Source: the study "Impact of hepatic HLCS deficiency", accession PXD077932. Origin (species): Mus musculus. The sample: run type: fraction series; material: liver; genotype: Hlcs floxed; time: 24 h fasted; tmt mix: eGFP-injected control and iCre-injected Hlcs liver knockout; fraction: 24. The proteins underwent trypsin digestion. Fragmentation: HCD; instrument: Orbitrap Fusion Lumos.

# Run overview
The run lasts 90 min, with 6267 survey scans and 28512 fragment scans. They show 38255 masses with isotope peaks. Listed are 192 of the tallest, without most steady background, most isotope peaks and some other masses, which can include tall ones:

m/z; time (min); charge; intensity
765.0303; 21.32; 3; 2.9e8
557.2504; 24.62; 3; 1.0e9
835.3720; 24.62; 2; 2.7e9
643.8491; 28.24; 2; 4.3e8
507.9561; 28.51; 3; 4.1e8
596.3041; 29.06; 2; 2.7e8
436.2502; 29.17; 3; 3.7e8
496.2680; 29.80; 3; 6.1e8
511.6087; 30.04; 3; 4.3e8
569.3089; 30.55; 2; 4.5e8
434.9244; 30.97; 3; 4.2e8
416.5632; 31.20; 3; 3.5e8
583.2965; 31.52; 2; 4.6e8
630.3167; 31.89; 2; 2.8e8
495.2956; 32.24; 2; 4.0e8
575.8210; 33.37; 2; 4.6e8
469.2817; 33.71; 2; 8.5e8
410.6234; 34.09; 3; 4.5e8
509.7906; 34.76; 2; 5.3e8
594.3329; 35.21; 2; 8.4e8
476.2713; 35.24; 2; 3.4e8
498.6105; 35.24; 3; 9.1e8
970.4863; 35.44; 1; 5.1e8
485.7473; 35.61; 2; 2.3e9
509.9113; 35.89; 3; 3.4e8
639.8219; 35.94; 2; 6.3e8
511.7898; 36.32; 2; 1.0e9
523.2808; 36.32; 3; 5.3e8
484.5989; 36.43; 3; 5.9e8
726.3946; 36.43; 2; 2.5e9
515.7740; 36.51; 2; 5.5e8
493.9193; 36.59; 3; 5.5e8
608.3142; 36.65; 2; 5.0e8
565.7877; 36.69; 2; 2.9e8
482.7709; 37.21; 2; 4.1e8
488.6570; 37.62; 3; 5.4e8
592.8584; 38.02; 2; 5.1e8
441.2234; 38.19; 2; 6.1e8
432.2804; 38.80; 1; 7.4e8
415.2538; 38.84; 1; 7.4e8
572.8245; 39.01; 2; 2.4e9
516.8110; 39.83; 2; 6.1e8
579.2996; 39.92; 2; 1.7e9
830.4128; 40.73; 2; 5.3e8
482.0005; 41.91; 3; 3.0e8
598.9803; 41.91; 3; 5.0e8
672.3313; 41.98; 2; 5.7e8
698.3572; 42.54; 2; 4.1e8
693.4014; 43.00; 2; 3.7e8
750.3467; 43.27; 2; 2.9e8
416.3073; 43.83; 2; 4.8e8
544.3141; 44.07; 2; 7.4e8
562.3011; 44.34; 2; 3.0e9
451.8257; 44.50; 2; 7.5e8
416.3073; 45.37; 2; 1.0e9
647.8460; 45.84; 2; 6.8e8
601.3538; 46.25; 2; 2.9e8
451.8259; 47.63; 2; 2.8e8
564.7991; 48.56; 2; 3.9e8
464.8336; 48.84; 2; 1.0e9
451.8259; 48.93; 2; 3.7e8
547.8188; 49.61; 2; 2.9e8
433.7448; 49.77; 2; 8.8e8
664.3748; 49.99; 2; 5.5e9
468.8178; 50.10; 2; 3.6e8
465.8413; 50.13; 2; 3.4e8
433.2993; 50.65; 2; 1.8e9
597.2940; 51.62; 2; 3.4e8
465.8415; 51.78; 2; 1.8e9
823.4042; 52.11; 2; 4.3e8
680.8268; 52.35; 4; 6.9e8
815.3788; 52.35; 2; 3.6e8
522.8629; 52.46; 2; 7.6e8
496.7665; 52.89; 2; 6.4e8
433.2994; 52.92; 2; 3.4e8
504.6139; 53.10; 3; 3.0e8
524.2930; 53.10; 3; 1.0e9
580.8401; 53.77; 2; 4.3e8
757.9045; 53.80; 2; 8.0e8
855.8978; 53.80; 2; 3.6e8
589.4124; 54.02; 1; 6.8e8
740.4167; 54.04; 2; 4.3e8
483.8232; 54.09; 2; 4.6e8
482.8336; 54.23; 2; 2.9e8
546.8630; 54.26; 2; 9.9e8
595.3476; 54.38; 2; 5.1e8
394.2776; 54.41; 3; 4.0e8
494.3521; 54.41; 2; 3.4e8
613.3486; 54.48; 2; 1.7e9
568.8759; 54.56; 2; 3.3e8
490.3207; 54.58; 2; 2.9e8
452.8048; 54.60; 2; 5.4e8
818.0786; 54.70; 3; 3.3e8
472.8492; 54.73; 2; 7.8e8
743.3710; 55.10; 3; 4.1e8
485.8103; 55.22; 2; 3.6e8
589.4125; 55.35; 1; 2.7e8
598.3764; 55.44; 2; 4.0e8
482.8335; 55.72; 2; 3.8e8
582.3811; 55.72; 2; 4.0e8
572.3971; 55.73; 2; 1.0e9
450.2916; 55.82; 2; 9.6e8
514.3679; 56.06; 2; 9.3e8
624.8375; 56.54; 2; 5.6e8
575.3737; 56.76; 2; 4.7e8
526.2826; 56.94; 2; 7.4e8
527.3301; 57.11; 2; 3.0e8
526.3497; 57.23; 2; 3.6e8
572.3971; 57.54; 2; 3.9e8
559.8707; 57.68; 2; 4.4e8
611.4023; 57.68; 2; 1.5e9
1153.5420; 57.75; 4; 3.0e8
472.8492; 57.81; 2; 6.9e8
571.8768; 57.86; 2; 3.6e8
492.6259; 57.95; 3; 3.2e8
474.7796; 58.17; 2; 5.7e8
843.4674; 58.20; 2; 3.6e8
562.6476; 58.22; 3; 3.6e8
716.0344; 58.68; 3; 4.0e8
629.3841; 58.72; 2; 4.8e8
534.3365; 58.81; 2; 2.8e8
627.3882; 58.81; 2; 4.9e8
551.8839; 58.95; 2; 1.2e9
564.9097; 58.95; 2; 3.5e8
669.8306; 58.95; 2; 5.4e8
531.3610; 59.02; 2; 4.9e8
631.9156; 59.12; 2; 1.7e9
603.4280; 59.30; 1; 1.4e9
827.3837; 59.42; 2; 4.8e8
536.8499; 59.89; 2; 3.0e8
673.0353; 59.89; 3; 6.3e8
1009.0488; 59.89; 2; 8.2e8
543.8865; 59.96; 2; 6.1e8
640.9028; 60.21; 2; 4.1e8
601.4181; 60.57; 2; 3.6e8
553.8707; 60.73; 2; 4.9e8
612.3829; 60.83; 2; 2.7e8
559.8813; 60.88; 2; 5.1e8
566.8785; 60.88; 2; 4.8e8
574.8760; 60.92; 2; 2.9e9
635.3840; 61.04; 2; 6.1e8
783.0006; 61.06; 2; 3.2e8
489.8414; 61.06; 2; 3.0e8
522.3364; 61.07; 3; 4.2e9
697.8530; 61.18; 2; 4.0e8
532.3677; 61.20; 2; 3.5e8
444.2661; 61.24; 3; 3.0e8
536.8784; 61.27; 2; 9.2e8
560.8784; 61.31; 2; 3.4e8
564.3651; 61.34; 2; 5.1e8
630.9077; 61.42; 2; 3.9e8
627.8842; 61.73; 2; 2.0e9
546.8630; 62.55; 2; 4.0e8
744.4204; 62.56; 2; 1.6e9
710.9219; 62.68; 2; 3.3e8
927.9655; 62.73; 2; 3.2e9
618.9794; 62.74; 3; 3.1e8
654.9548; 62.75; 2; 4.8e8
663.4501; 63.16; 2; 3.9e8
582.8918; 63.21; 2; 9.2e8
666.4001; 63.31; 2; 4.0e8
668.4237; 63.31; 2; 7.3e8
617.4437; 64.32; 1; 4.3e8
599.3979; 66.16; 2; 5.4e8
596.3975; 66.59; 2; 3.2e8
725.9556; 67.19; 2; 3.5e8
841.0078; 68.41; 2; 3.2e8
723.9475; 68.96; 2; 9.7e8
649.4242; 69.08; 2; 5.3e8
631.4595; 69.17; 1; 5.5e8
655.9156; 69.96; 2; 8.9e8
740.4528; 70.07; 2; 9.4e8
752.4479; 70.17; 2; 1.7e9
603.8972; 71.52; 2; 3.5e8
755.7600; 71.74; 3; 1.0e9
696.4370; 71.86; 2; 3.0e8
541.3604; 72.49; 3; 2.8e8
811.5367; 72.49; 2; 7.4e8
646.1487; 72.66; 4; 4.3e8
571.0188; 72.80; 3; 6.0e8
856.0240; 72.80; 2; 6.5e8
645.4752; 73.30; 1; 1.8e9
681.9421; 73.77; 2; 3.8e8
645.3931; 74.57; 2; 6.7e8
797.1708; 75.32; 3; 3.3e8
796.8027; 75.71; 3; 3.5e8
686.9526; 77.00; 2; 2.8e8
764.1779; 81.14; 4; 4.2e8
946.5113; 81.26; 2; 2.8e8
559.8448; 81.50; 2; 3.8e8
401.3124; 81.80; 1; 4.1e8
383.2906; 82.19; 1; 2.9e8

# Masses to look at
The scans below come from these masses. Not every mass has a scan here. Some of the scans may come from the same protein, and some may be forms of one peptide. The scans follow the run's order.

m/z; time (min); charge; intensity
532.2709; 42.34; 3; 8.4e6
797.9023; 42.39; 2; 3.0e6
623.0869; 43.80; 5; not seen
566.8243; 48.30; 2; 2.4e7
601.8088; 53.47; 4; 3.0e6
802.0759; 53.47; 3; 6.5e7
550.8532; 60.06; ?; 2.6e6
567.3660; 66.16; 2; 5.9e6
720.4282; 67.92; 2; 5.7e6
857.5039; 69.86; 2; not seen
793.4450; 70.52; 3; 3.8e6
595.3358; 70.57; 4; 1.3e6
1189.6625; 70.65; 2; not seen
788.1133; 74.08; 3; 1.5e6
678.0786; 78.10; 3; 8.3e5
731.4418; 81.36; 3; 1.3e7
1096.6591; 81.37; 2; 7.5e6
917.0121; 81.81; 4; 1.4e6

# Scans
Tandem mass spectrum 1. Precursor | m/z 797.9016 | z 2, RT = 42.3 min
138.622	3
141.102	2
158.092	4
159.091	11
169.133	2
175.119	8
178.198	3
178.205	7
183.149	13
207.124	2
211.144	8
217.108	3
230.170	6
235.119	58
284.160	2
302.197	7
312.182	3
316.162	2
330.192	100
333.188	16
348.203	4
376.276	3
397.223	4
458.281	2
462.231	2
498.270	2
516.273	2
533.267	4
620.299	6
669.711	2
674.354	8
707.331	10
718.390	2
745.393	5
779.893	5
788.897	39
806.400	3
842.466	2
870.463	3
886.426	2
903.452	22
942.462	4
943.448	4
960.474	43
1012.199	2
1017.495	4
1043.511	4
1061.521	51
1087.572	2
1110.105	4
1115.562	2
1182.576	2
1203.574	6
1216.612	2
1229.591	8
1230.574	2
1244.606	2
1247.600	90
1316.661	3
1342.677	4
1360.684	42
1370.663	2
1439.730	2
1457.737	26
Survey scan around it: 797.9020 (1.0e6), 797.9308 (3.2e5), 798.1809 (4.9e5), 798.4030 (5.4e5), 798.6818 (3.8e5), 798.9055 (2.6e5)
Candidates, best first:
1) HPLWTGPVSSAEGTR: confident, 99%
Annotated peaks:
158.092,y1-NH3
159.091,W immonium
175.119,y1
183.149,internal PL-CO
207.124,a2
211.144,internal PL
217.108,b2-H2O
235.119,b2
284.160,internal PVS
316.162,y3-NH3
330.192,b3-H2O
333.188,y3
348.203,b3
397.223,internal PLW
462.231,y4
498.270,internal PLWT
516.273,b4-H2O
533.267,y5
620.299,y6
707.331,y7
788.897,precursor-H2O²⁺
806.400,y8
870.463,b8-H2O
886.426,y9-NH3
903.452,y9
942.462,y10-H2O
943.448,y10-NH3
960.474,y10
1043.511,y11-H2O
1061.521,y11
1115.562,b11-H2O
1229.591,y12-H2O
1230.574,y12-NH3
1244.606,b12-H2O
1247.600,y12
1342.677,y13-H2O
1360.684,y13
1439.730,y14-H2O
1457.737,y14

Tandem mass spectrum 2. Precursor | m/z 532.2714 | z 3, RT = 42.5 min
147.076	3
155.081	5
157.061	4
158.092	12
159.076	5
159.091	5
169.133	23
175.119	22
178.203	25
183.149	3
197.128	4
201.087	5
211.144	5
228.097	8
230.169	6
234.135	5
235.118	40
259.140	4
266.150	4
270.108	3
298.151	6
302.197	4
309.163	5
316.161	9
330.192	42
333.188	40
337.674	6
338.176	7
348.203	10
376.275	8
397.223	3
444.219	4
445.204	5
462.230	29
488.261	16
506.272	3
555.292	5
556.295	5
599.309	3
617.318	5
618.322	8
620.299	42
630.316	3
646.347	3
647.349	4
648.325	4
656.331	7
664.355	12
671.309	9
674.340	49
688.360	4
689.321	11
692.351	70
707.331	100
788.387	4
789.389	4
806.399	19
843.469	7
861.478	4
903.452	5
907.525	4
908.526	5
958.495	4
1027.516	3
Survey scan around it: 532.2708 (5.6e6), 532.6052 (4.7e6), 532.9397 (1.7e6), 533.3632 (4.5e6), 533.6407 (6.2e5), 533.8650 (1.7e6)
The same neutral mass as scan 1, in a different charge state and at about the same time. Recurring here: that scan's b3, y1, y3, y4, y6, y7, y8 and y9.
Candidates, best first:
1) HPLWTGPVSSAEGTR: confident, 99%
Annotated peaks:
155.081,internal GP
158.092,y1-NH3
159.076,internal TG
159.091,W immonium
169.133,internal PV-CO
175.119,y1
183.149,internal PL-CO
197.128,internal PV
201.087,internal AE
211.144,internal PL
235.118,b2
259.140,y2-NH3
309.163,b5-H2O²⁺
316.161,y3-NH3
330.192,b3-H2O
333.188,y3
337.674,b6-H2O²⁺
348.203,b3
397.223,internal PLW
444.219,y4-H2O
445.204,y4-NH3
462.230,y4
555.292,internal PLWTG
617.318,b5-H2O
620.299,y6
664.355,a6
674.340,b6-H2O
689.321,y7-H2O
692.351,b6
707.331,y7
788.387,y8-H2O
806.399,y8
903.452,y9

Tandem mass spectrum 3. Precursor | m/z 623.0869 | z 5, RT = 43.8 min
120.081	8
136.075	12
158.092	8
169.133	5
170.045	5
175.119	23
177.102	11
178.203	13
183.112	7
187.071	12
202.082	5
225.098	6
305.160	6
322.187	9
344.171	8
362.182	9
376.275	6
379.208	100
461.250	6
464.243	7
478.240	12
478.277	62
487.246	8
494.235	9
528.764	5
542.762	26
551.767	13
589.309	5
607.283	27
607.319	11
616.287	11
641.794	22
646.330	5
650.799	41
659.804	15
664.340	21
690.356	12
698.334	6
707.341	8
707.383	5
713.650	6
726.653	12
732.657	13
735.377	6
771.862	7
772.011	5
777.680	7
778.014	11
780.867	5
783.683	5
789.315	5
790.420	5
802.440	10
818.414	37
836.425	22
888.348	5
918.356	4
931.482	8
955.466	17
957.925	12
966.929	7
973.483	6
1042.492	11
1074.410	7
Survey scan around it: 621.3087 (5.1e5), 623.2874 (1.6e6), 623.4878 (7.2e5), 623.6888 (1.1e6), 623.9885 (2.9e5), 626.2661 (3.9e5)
Candidates, best first:
1) EPERPVQHEESIEGEADHSGYAGEVGFR: confident, 99%
Annotated peaks:
120.081,F immonium
136.075,Y immonium
158.092,y1-NH3
175.119,y1
187.071,internal EG
225.098,internal HS
305.160,y2-NH3
322.187,y2
362.182,y3-NH3
379.208,y3
461.250,y4-NH3
478.277,y4
487.246,b8²⁺
494.235,b4-H2O
542.762,b9-H2O²⁺
551.767,b9²⁺
589.309,y5-H2O
607.283,b10-H2O²⁺
607.319,y5
616.287,b10²⁺
646.330,y6-H2O
650.799,b11-H2O²⁺
659.804,b11²⁺
664.340,y6
690.356,b6-H2O
707.341,b12-H2O²⁺
707.383,internal PERPVQ
713.650,y20³⁺
735.377,y7
771.862,b13-H2O²⁺
780.867,b13²⁺
818.414,b7-H2O
836.425,b7
955.466,y9
957.925,b17-H2O²⁺
966.929,b17²⁺
973.483,b8
1042.492,y10

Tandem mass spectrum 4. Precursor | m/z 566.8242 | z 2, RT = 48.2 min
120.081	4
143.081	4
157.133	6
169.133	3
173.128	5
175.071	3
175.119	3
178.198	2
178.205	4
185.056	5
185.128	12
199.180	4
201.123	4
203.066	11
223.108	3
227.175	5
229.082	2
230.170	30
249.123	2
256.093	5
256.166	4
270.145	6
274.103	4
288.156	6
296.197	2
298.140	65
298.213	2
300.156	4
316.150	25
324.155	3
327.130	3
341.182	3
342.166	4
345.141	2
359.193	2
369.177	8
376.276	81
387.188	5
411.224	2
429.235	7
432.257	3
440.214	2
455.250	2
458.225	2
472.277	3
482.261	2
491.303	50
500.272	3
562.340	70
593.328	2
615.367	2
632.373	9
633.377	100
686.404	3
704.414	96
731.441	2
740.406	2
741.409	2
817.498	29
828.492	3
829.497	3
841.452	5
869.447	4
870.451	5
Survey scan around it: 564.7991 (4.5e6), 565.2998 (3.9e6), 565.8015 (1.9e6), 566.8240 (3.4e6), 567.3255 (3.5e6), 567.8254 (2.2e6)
Candidates, best first:
1) DSILAAADK(tmt): confident, 99%
Annotated peaks:
143.081,internal AA
157.133,internal LA-CO
173.128,internal SI-CO
175.071,a2
185.056,b2-H2O
185.128,internal LA
199.180,internal IL-CO
201.123,internal SI
203.066,b2
227.175,internal IL
230.170,whole tag
256.166,internal LAA
288.156,a3
298.140,b3-H2O
298.213,internal ILA
316.150,b3
376.276,y1
411.224,b4-H2O
429.235,b4
472.277,a5
482.261,b5-H2O
491.303,y2
500.272,b5
562.340,y3
615.367,y4-H2O
633.377,y4
686.404,y5-H2O
704.414,y5
817.498,y6

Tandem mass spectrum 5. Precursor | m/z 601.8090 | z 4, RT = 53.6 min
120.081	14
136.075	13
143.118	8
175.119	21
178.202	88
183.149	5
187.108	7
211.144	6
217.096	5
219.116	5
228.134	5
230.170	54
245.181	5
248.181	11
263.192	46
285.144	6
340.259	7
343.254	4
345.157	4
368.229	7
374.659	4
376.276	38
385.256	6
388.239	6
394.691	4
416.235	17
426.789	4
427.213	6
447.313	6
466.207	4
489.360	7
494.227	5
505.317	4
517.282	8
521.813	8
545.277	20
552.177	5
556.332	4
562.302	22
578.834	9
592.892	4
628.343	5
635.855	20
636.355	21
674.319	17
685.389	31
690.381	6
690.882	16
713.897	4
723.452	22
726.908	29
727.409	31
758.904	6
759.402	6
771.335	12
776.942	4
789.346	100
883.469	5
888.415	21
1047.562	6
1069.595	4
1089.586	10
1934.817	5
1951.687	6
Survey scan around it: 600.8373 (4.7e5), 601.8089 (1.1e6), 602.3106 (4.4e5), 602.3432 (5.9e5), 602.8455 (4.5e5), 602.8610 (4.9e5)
Candidates, best first:
1) (tmt)-GEEEDVM(ox)VNNYRPLQPLR: confident, 99%
Annotated peaks:
136.075,Y immonium
175.119,y1
230.170,whole tag
368.229,y3-NH3
385.256,y3
388.239,a2
416.235,b2
517.282,a3
521.813,y8²⁺
545.277,b3
578.834,y9²⁺
635.855,y10²⁺
636.355,y10²⁺ iso1
674.319,b4
685.389,y11²⁺
723.452,y6
726.908,y12-CH4SO²⁺
727.409,y12-CH4SO²⁺ iso1
758.904,y12²⁺
759.402,y12²⁺ iso1
771.335,b5-H2O
789.346,b5
888.415,b6

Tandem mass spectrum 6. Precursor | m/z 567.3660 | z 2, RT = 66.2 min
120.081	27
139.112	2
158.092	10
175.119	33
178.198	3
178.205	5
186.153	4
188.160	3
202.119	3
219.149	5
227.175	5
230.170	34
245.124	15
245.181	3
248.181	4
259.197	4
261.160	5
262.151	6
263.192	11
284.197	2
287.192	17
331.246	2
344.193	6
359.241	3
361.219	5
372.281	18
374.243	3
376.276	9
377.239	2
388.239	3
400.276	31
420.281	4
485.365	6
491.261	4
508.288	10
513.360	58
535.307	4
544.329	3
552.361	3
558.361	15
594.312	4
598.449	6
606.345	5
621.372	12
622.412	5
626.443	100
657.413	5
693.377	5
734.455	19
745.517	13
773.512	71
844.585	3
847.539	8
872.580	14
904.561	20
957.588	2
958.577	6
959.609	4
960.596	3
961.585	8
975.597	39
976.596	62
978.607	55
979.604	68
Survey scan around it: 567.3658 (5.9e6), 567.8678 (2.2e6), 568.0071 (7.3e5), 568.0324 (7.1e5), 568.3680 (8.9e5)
Candidates, best first:
1) (tmt)-GIILFVSR: tentative, 50%
2) (tmt)-GLLLFVSR: tentative, 50%
Annotated peaks for the first candidate:
120.081,F immonium
158.092,y1-NH3
175.119,y1
227.175,internal II
230.170,whole tag
245.124,y2-NH3
259.197,a1
261.160,internal LF
262.151,y2
287.192,b1
344.193,y3-NH3
361.219,y3
372.281,a2
374.243,internal ILF
400.276,b2
485.365,a3
491.261,y4-NH3
508.288,y4
513.360,b3
558.361,precursor-H2O²⁺
598.449,a4
621.372,y5
626.443,b4
734.455,y6
745.517,a5
773.512,b5
844.585,a6
847.539,y7
872.580,b6
959.609,b7

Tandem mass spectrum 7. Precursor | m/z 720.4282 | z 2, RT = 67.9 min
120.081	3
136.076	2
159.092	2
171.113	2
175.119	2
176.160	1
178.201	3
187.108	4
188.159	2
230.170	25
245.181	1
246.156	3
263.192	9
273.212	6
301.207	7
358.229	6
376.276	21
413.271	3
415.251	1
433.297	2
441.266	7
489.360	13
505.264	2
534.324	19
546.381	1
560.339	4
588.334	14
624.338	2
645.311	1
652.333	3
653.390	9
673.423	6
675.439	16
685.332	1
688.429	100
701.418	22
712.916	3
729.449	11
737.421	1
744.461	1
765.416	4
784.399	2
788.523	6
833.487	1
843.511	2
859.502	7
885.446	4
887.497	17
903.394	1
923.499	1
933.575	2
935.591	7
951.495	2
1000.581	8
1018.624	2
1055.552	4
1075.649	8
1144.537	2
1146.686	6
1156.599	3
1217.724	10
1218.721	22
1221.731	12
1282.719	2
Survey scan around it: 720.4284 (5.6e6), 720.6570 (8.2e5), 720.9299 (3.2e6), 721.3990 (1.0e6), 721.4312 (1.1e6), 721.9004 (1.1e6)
Candidates, best first:
1) (tmt)-AGM(ox)FLWIK(tmt): confident, 99%
Annotated peaks:
120.081,F immonium
159.092,W immonium
230.170,whole tag
273.212,a1
301.207,b1
358.229,b2
376.276,y1
441.266,b3-CH4SO
489.360,y2
505.264,b3
588.334,b4-CH4SO
624.338,a4
652.333,b4
675.439,y3
688.429,precursor-CH4SO²⁺
701.418,b5-CH4SO
737.421,a5
765.416,b5
788.523,y4
887.497,b6-CH4SO
923.499,a6
935.591,y5
951.495,b6
1000.581,b7-CH4SO
1018.624,y6-CH4SO
1075.649,y7-CH4SO

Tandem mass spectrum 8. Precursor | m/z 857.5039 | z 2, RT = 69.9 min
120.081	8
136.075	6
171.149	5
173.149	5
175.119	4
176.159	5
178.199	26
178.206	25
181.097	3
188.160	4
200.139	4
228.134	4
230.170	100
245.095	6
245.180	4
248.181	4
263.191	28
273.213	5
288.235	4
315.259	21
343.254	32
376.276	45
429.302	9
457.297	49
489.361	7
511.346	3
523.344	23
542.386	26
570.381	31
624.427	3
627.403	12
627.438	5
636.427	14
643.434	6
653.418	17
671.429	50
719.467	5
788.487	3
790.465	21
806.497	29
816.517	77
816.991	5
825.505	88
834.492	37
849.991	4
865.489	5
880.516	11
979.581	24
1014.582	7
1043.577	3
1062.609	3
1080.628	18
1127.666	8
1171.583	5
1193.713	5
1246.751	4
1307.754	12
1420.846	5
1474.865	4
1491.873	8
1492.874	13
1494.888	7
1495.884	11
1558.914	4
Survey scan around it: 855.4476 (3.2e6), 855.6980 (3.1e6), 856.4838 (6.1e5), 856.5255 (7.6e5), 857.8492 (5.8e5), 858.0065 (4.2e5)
Candidates, best first:
1) (tmt)-LNITYPM(ox)LFK(tmt): confident, 99%
Annotated peaks:
120.081,F immonium
136.075,Y immonium
230.170,whole tag
315.259,a1
343.254,b1
376.276,y1
429.302,a2
457.297,b2
523.344,y2
542.386,a3
570.381,b3
636.427,y3
643.434,a4
653.418,b4-H2O
671.429,b4
719.467,y4-CH4SO
806.497,a5
816.517,y5-CH4SO
825.505,precursor-CH4SO²⁺
834.492,b5
880.516,y5
979.581,y6-CH4SO
1014.582,b7-CH4SO
1043.577,y6
1080.628,y7-CH4SO
1127.666,b8-CH4SO
1193.713,y8-CH4SO
1307.754,y9-CH4SO

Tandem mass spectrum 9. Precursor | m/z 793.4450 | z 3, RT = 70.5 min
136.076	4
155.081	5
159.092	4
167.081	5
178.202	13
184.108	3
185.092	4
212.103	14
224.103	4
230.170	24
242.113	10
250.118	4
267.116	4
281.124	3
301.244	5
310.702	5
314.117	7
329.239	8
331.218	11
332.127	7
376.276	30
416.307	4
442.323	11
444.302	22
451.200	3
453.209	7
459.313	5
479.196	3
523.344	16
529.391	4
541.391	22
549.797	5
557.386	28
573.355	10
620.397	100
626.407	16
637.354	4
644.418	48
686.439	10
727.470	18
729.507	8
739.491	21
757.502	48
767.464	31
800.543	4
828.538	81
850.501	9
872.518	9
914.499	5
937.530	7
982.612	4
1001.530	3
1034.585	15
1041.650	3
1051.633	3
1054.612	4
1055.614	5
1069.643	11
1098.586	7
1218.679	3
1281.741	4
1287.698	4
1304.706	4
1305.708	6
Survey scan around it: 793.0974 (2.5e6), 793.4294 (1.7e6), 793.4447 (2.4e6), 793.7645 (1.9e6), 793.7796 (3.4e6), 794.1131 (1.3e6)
Candidates, best first:
1) (tmt)-TLISLAPGSPNPSM(ox)FPFK(tmt): confident, 99%
Annotated peaks:
155.081,internal PG
167.081,internal SP-H2O
184.108,internal PN-CO
185.092,internal SP
212.103,internal PN
224.103,internal PGS-H2O
230.170,whole tag
242.113,internal PGS
310.702,y3²⁺
314.117,internal PSM(ox)-H2O
331.218,b1
332.127,internal PSM(ox)
376.276,y1
416.307,a2
444.302,b2
453.209,internal PGSPN
479.196,internal PSM(ox)F
523.344,y2
529.391,a3
549.797,y7²⁺
557.386,b3
620.397,y3
626.407,b4-H2O
644.418,b4
729.507,a5
739.491,b5-H2O
757.502,b5
767.464,y4
800.543,a6
828.538,b6
850.501,y5-CH4SO
914.499,y5
937.530,y6-CH4SO
982.612,b8
1001.530,y6
1034.585,y7-CH4SO
1041.650,a9
1051.633,b9-H2O
1069.643,b9
1098.586,y7

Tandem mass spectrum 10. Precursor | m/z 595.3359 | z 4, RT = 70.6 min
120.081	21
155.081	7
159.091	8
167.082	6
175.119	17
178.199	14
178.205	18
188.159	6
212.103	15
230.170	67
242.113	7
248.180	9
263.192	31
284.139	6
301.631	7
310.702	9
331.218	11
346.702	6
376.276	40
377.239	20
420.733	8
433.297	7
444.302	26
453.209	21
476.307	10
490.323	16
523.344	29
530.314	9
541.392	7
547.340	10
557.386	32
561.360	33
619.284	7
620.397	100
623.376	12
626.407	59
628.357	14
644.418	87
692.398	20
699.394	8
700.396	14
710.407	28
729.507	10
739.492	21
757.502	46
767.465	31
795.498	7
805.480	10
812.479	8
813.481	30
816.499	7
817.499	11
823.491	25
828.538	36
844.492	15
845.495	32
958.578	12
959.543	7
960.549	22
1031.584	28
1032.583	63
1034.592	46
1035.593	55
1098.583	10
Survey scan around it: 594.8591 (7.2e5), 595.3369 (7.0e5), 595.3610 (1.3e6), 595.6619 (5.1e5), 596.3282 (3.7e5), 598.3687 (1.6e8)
The same neutral mass as scan 9, in a different charge state and at about the same time. Recurring here: scan 9's b5, b6, y1, y2, y3, y3²⁺, y4 and y7.
Candidates, best first:
1) (tmt)-TLISLAPGSPNPSM(ox)FPFK(tmt): confident, 99%
Annotated peaks:
120.081,F immonium
230.170,whole tag
242.113,internal PGS
310.702,y3²⁺
331.218,b1
376.276,y1
444.302,b2
453.209,internal PGSPN
523.344,y2
557.386,b3
620.397,y3
626.407,b4-H2O
644.418,b4
729.507,a5
739.492,b5-H2O
757.502,b5
767.465,y4
828.538,b6
1034.592,y7-CH4SO
1035.593,y7-CH4SO iso1
1098.583,y7
Likely interfering peptide: (tmt)-FLAPWIGR (2+), giving y1 175.119, b2 490.323, b3 561.360, y5 628.357, y6 699.394, y7 812.479, b5 844.492

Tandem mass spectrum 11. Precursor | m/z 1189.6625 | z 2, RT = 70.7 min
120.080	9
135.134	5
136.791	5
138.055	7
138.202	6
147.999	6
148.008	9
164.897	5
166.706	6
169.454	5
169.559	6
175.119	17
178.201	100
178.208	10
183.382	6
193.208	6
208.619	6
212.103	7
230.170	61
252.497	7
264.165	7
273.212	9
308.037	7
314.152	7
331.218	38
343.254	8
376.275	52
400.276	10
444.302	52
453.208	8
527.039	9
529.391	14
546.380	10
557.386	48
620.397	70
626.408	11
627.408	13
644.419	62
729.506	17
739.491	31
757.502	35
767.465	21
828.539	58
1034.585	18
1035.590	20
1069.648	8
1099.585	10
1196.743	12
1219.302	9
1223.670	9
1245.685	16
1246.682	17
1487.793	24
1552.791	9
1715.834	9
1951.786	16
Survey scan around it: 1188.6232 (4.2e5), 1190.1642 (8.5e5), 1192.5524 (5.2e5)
The same neutral mass as scan 9, at another charge and at about the same time. The peaks in common include that scan's b3, b4, b5, b6, b9, y1, y3 and y4.
Candidates, best first:
1) (tmt)-TLISLAPGSPNPSM(ox)FPFK(tmt): confident, 99%
Annotated peaks:
120.080,F immonium
212.103,internal PN
230.170,whole tag
331.218,b1
376.275,y1
444.302,b2
453.208,internal PGSPN
529.391,a3
557.386,b3
620.397,y3
626.408,b4-H2O
644.419,b4
729.506,a5
739.491,b5-H2O
757.502,b5
767.465,y4
828.539,b6
1034.585,y7-CH4SO
1035.590,y7-CH4SO iso1
1069.648,b9
1245.685,y9-CH4SO
1246.682,y9-CH4SO iso1

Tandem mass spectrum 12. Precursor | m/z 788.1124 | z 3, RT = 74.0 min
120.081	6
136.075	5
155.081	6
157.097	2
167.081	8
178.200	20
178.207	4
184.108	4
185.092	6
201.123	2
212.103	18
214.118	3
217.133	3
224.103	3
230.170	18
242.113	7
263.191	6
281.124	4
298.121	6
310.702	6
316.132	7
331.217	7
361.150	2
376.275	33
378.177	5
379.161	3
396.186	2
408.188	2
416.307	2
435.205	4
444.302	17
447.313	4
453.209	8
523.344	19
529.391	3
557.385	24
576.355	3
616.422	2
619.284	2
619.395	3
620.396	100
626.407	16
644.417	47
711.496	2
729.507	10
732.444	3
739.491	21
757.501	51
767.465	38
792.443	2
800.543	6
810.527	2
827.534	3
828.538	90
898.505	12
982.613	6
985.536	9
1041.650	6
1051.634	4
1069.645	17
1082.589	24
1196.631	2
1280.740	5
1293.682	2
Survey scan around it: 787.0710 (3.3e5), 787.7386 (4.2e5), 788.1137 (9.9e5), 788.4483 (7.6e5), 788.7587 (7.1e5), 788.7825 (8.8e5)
Relative to scan 11, this peptide measures about 16.00 Da lighter. Recurring here: that scan's b3, b4, b5, b6, b9, y1, y3 and y4.
Candidates, best first:
1) (tmt)-TLISLAPGSPNPSMFPFK(tmt): confident, 99%
Annotated peaks:
120.081,F immonium
155.081,internal PG
157.097,internal SP-CO
167.081,internal SP-H2O
184.108,internal PN-CO
185.092,internal SP
201.123,internal IS
212.103,internal PN
224.103,internal PGS-H2O
230.170,whole tag
242.113,internal PGS
298.121,internal PSM-H2O
310.702,y3²⁺
316.132,internal PSM
331.217,b1
376.275,y1
396.186,internal SPNP
416.307,a2
444.302,b2
453.209,internal PGSPN
523.344,y2
529.391,a3
557.385,b3
616.422,a4
620.396,y3
626.407,b4-H2O
644.417,b4
729.507,a5
739.491,b5-H2O
757.501,b5
767.465,y4
800.543,a6
810.527,b6-H2O
828.538,b6
898.505,y5
982.613,b8
985.536,y6
1041.650,a9
1051.634,b9-H2O
1069.645,b9
1082.589,y7
1196.631,y8
1280.740,b11
1293.682,y9

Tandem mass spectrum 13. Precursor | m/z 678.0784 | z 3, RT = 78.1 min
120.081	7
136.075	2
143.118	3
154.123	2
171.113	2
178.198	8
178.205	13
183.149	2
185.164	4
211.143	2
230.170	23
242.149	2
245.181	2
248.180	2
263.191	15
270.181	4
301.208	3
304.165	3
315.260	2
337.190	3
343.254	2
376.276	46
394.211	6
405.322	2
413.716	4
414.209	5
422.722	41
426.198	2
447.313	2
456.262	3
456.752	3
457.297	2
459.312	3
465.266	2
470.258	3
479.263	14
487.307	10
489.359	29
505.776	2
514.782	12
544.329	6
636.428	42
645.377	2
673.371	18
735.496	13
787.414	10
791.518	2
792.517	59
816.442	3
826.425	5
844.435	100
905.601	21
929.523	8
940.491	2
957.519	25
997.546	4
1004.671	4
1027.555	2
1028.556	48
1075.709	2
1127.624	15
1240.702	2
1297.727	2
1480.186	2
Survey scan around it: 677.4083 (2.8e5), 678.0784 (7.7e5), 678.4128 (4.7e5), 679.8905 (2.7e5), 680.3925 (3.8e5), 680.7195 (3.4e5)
Candidates, best first:
1) (tmt)-ASVGENGLAVIGVFLK(tmt): confident, 99%
Annotated peaks:
120.081,F immonium
143.118,internal GL-CO
171.113,internal GL
230.170,whole tag
242.149,internal GLA
245.181,y2²⁺
270.181,internal VIG
301.208,b1
304.165,internal GVF
376.276,y1
459.312,a3
487.307,b3
489.359,y2
544.329,b4
636.428,y3
645.377,a5
673.371,b5
735.496,y4
787.414,b6
792.517,y5
816.442,a7
826.425,b7-H2O
844.435,b7
905.601,y6
929.523,a8
940.491,b8-NH3
957.519,b8
1004.671,y7
1028.556,b9
1075.709,y8
1127.624,b10
1240.702,b11
1297.727,b12

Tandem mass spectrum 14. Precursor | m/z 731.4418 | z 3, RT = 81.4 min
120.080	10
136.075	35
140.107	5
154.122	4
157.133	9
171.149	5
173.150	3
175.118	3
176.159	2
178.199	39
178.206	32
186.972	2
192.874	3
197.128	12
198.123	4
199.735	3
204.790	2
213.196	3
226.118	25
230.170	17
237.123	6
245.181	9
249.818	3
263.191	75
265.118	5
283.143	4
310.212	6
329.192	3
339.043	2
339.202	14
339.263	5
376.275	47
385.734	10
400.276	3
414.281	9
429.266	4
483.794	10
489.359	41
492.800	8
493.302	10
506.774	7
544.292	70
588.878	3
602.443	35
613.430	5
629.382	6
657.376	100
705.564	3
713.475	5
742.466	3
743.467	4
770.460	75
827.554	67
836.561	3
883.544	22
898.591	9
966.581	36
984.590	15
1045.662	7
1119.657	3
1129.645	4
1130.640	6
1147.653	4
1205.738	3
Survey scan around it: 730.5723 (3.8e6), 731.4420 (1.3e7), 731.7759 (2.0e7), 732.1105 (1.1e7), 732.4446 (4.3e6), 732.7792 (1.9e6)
Candidates, best first:
1) (tmt)-AGADIIITYFAPQLLK(tmt): confident, 99%
Annotated peaks:
120.080,F immonium
136.075,Y immonium
198.123,internal PQ-CO
226.118,internal PQ
230.170,whole tag
237.123,internal TY-CO
245.181,y2²⁺
265.118,internal TY
339.202,internal PQL
376.275,y1
414.281,y5²⁺
429.266,b3
489.359,y2
544.292,b4
602.443,y3
629.382,a5
657.376,b5
713.475,y4-NH3
742.466,a6
770.460,b6
827.554,y5
883.544,b7
898.591,y6
966.581,b8-H2O
984.590,b8
1045.662,y7
1119.657,a9
1129.645,b9-H2O
1147.653,b9

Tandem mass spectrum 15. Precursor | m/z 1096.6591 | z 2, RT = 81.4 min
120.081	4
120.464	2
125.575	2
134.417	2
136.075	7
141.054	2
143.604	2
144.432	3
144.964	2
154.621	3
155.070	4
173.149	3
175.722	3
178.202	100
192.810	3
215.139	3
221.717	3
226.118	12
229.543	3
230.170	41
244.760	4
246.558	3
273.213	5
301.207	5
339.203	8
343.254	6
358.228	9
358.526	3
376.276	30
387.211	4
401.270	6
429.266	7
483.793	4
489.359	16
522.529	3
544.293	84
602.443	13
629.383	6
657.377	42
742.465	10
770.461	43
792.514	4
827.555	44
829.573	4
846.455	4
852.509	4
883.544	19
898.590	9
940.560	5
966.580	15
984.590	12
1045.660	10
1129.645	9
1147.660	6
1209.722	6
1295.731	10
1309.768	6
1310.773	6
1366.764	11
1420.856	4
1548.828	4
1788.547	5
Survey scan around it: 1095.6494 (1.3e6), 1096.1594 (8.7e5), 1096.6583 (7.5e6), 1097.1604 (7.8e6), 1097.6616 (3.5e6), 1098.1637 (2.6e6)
Same neutral mass as scan 14, at another charge and at about the same time. Recurring here: that scan's b8, b9, y1, y2, y3, y5, y6 and y7.
Candidates, best first:
1) (tmt)-AGADIIITYFAPQLLK(tmt): confident, 99%
Annotated peaks:
120.081,F immonium
136.075,Y immonium
215.139,internal IT
226.118,internal PQ
230.170,whole tag
273.213,a1
301.207,b1
339.203,internal PQL
358.228,b2
376.276,y1
401.270,a3
429.266,b3
489.359,y2
544.293,b4
602.443,y3
629.383,a5
657.377,b5
742.465,a6
770.461,b6
827.555,y5
883.544,b7
898.590,y6
966.580,b8-H2O
984.590,b8
1045.660,y7
1129.645,b9-H2O
1147.660,b9
1309.768,y9
1310.773,y9 iso1

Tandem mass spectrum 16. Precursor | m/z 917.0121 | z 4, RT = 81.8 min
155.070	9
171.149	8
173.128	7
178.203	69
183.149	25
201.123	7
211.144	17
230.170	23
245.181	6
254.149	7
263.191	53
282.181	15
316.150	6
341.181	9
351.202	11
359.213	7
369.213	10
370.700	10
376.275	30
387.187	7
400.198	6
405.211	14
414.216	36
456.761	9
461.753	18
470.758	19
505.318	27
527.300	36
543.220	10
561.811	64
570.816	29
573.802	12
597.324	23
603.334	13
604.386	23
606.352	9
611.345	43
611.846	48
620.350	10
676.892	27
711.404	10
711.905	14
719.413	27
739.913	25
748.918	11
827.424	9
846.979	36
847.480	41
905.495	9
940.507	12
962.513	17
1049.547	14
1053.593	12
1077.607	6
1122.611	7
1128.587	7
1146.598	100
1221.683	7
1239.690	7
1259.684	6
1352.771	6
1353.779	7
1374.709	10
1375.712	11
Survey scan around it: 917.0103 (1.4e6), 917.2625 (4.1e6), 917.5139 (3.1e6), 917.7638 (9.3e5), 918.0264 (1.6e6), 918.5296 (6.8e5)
Candidates, best first:
1) (tmt)-EPFHSILSVLSGLTVPIASIDIPSGWDVEK(tmt): confident, 99%
Annotated peaks:
173.128,internal SI-CO
183.149,internal PI-CO
201.123,internal SI
211.144,internal PI
230.170,whole tag
282.181,internal PIA
316.150,internal SID
351.202,y4-H2O²⁺
359.213,b1
369.213,internal PIAS
370.700,b4²⁺
376.275,y1
387.187,internal ASID
405.211,b5-H2O²⁺
414.216,b5²⁺
461.753,b6-H2O²⁺
470.758,b6²⁺
505.318,y2
527.300,b7²⁺
543.220,internal PSGWD
561.811,b8-H2O²⁺
570.816,b8²⁺
573.802,y8²⁺
597.324,internal PIASID
603.334,b3
604.386,y3
611.345,b9-H2O²⁺
611.846,b9-H2O²⁺ iso1
620.350,b9²⁺
676.892,b10²⁺
711.404,b11-H2O²⁺
711.905,b11-H2O²⁺ iso1
719.413,y4
739.913,b12-H2O²⁺
748.918,b12²⁺
827.424,b5
846.979,b14-H2O²⁺
847.480,b14-H2O²⁺ iso1
905.495,y5
940.507,b6
962.513,y6
1049.547,y7
1053.593,b7
1122.611,b8-H2O
1128.587,y8-H2O
1146.598,y8
1221.683,b9-H2O
1239.690,b9
1259.684,y9
1352.771,b10
1353.779,b10 iso1
1374.709,y10
1375.712,y10 iso1

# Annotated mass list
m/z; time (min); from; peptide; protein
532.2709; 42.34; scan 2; HPLWTGPVSSAEGTR; Ca5a
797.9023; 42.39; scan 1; HPLWTGPVSSAEGTR; Ca5a
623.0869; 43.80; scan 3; EPERPVQHEESIEGEADHSGYAGEVGFR; Ufd1
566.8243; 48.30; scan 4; DSILAAADK(tmt); Aadat
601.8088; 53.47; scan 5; (tmt)-GEEEDVM(ox)VNNYRPLQPLR; Ca5a
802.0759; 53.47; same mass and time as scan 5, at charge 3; (tmt)-GEEEDVM(ox)VNNYRPLQPLR; Ca5a
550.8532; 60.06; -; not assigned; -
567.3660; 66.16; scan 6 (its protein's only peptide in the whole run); (tmt)-GIILFVSR (I or L uncertain); Mrps2 (or a close relative) (rests on one peptide)
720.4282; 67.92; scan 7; (tmt)-AGM(ox)FLWIK(tmt); Aadat
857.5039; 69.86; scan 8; (tmt)-LNITYPM(ox)LFK(tmt); Ufd1
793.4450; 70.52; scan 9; (tmt)-TLISLAPGSPNPSM(ox)FPFK(tmt); Aadat
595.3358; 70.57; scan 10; (tmt)-TLISLAPGSPNPSM(ox)FPFK(tmt); Aadat
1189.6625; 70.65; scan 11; (tmt)-TLISLAPGSPNPSM(ox)FPFK(tmt); Aadat
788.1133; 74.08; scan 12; (tmt)-TLISLAPGSPNPSMFPFK(tmt); Aadat
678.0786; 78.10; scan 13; (tmt)-ASVGENGLAVIGVFLK(tmt); Ca5a
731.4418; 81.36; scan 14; (tmt)-AGADIIITYFAPQLLK(tmt); Alad
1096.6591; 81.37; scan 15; (tmt)-AGADIIITYFAPQLLK(tmt); Alad
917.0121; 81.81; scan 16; (tmt)-EPFHSILSVLSGLTVPIASIDIPSGWDVEK(tmt); Naxe

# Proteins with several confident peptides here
- Scans 1, 2, 5 and 13: 3 peptides of Carbonic anhydrase 5A, mitochondrial (Ca5a, P23589). These scans cover residues 43-57, 164-179 and 265-282 of its 299 residues.
- Scans 3 and 8: 2 peptides of Ubiquitin recognition factor in ER-associated degradation protein 1 (Ufd1, P70362). These scans cover residues 59-68 and 199-226 of its 307 residues.
- Scans 4, 7, 9, 10, 11 and 12: 3 peptides of Kynurenine/alpha-aminoadipate aminotransferase, mitochondrial (Aadat, Q9WVM8). These scans cover residues 32-49, 331-339 and 352-359 of its 425 residues.